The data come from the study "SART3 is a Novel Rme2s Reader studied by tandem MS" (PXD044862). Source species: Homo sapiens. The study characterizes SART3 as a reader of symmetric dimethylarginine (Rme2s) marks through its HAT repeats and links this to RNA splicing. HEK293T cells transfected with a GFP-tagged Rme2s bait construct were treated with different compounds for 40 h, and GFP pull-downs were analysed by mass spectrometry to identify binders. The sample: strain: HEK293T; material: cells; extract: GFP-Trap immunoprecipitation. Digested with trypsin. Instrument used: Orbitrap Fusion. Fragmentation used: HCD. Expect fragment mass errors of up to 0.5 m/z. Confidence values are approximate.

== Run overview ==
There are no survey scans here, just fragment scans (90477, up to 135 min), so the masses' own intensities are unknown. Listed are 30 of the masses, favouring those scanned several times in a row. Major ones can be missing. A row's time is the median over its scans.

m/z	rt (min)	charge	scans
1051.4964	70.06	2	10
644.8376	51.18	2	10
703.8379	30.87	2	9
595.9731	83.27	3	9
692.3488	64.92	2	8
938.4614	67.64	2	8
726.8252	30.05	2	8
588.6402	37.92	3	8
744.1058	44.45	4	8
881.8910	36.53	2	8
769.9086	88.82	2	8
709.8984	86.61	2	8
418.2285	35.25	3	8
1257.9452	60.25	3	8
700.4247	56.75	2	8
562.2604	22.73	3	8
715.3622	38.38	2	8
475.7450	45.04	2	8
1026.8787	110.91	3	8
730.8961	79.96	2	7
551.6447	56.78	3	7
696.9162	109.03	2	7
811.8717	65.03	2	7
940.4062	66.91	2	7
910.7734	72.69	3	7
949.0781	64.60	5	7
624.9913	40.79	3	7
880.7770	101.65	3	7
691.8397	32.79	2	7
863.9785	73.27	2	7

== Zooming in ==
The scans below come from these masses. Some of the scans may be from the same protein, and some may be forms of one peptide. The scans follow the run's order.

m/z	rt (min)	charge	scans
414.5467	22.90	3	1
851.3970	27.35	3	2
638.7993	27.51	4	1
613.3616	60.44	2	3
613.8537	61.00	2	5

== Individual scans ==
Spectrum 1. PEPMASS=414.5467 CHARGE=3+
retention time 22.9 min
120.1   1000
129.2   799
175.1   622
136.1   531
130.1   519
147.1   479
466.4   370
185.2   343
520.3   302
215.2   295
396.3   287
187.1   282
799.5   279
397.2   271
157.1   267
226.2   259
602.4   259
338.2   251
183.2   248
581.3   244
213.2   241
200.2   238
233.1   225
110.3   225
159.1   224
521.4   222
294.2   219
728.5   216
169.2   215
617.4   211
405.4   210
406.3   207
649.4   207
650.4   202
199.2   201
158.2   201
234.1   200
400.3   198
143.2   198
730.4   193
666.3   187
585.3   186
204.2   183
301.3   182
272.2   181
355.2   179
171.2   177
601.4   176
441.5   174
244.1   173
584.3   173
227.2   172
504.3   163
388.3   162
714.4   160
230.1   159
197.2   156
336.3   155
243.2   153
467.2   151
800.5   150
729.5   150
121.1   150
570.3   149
ID: AQGSVAFDYRK (75%); alternatively [Acetyl]-AASPGSGSANPRK (15%)
Identified fragments (top candidate):
ion	m/z
y1	147.1
y3	466.4
y4	581.3
y5	728.5
y6	799.5
y6²⁺	400.3
b2	200.2
y1-H2O	129.2
b2-NH3	183.2
immonium F	120.1
immonium Y	136.1
y3+i	467.2
y6+i	800.5

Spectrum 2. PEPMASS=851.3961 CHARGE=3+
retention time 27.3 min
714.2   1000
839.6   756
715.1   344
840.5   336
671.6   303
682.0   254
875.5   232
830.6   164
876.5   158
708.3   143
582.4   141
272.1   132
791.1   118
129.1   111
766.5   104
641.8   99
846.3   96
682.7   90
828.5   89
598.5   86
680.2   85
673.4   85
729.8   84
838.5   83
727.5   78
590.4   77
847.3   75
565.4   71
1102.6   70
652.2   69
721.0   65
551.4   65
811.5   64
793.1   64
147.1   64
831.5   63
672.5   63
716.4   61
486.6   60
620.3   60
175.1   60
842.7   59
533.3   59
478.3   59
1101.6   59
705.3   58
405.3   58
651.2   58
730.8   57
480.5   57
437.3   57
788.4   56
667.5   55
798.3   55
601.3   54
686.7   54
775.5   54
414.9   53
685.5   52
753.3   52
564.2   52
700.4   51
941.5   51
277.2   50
ID: M[Oxidation]EQKENVPPGPEVC[Carbamidomethyl]ITHQEGEK (99%)
Source protein: LIM domain and actin-binding protein 1 (LIMA1, Q9UHB6)
Identified fragments:
ion	m/z
y1	147.1
y5	590.4
y6	727.5
y7	828.5
y7²⁺	414.9
y8	941.5
y9	1101.6
y9²⁺	551.4
y12²⁺	714.2
y14²⁺	791.1
y15²⁺	839.6
b2	277.2
b3	405.3
b4	533.3
b7	875.5
y1-H2O	129.1
y7-NH3	811.5
y15-H2O²⁺	830.6
b7+i	876.5

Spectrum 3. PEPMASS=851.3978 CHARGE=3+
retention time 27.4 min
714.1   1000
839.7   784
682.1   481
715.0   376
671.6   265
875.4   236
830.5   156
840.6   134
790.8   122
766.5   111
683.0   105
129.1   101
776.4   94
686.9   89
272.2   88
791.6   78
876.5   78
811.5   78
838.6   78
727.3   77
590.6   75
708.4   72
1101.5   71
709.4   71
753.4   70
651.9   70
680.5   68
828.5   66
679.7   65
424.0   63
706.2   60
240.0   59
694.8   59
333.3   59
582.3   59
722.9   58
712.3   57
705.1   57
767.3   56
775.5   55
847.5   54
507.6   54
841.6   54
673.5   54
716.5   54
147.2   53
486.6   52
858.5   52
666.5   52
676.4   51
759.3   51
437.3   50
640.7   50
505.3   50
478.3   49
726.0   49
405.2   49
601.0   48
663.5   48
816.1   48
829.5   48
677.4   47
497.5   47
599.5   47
Same precursor as scan 2 and at about the same time. Shared peaks include scan 2's b7, y1, y6, y7, y9, y12²⁺, y14²⁺ and y15²⁺.
ID: M[Oxidation]EQKENVPPGPEVC[Carbamidomethyl]ITHQEGEK (99%)
Source protein: LIM domain and actin-binding protein 1 (LIMA1, Q9UHB6)
Identified fragments:
ion	m/z
y1	147.2
y3	333.3
y6	727.3
y7	828.5
y9	1101.5
y12²⁺	714.1
y14²⁺	790.8
y15²⁺	839.7
b3	405.2
b6	776.4
b7	875.4
y1-H2O	129.1
y15-H2O²⁺	830.5
b7-NH3	858.5
b7+i	876.5

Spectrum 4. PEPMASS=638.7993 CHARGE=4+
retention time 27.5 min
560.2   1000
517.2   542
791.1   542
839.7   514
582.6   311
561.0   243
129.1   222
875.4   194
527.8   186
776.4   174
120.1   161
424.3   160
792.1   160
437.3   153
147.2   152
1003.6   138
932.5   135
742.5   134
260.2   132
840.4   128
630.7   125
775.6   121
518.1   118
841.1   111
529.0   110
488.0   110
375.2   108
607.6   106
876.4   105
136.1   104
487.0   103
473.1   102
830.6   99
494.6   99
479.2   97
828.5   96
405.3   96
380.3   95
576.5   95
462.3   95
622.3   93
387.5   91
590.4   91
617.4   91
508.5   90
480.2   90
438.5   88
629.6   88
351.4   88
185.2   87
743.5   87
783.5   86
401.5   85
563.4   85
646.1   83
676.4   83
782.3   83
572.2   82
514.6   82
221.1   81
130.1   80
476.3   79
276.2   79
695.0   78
The same neutral mass as scan 2, in a different charge state and at about the same time. Shared peaks include scan 2's b3, b7, y1, y5, y7, y14²⁺ and y15²⁺.
ID: M[Oxidation]EQKENVPPGPEVC[Carbamidomethyl]ITHQEGEK (99%)
Source protein: LIM domain and actin-binding protein 1 (LIMA1, Q9UHB6)
Identified fragments:
ion	m/z
y1	147.2
y2	276.2
y4	462.3
y5	590.4
y7	828.5
y12³⁺	476.3
y13²⁺	742.5
y14²⁺	791.1
y14³⁺	527.8
y15²⁺	839.7
y15³⁺	560.2
b3	405.3
b6	776.4
b7	875.4
b8²⁺	487.0
y1-H2O	129.1
a1	120.1
b7+i	876.4

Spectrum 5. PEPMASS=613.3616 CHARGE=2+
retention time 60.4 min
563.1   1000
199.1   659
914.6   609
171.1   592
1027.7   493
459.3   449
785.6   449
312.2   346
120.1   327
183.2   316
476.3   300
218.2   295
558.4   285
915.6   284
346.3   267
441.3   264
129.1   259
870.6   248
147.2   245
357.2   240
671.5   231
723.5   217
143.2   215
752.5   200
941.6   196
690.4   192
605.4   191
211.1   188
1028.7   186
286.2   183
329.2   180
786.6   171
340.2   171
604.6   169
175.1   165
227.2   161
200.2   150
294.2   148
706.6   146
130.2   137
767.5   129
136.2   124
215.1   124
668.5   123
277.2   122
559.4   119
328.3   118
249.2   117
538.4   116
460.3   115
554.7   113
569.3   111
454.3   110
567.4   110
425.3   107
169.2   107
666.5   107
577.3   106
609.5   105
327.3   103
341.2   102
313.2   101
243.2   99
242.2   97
ID: TPLENLVLQAK (99%)
Source protein: ATP-dependent RNA helicase DHX30 (DHX30, Q7L2E3)
Identified fragments:
ion	m/z
y1	147.2
y2	218.2
y3	346.3
y4	459.3
y5	558.4
y6	671.5
y7	785.6
y8	914.6
y9	1027.7
y10²⁺	563.1
b2	199.1
b3	312.2
b4	441.3
b6	668.5
b7	767.5
y1-H2O	129.1
y3-H2O	328.3
y3-NH3	329.2
b3-H2O	294.2
b5-NH3	538.4
a2	171.1
parent-H2O²⁺	604.6
y4+i	460.3
y5+i	559.4
y7+i	786.6
y8+i	915.6
y9+i	1028.7

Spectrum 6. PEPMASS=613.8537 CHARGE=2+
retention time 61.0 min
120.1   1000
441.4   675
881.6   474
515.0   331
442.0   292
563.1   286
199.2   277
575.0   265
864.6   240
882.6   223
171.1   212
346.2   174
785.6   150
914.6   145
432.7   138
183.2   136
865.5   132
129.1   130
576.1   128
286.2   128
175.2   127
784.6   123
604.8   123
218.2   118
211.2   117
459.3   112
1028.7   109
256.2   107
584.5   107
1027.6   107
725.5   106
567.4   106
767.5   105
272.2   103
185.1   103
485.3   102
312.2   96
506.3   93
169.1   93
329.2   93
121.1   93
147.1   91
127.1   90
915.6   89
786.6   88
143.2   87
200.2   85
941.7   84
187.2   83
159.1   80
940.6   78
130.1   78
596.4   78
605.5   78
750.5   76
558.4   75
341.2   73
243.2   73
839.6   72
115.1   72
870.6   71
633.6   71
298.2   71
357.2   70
Against scan 5, this peptide measures about 0.98 Da heavier. The peaks in common include that scan's b2, b3, y1, y2, y3, y4 and y5.
ID: TPLEN[Deamidated]LVLQAK (85%); alternatively another sequence or form (15%)
Source protein: ATP-dependent RNA helicase DHX30 (DHX30, Q7L2E3)
Identified fragments:
ion	m/z
y1	147.1
y2	218.2
y3	346.2
y4	459.3
y5	558.4
y7	786.6
y8	915.6
y9	1028.7
y9²⁺	515.0
b2	199.2
b3	312.2
b8	881.6
y1-H2O	129.1
b7-H2O	750.5
b8-NH3	864.6
a2	171.1
b4 or y4-H2O	441.4
b8-NH3+i	865.5
b8+i	882.6

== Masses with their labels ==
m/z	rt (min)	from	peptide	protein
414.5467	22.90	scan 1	AQGSVAFDYRK (uncertain)	-
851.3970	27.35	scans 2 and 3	M[Oxidation]EQKENVPPGPEVC[Carbamidomethyl]ITHQEGEK	LIMA1
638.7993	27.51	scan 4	M[Oxidation]EQKENVPPGPEVC[Carbamidomethyl]ITHQEGEK	LIMA1
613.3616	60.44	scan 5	TPLENLVLQAK	DHX30
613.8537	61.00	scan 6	TPLEN[Deamidated]LVLQAK	DHX30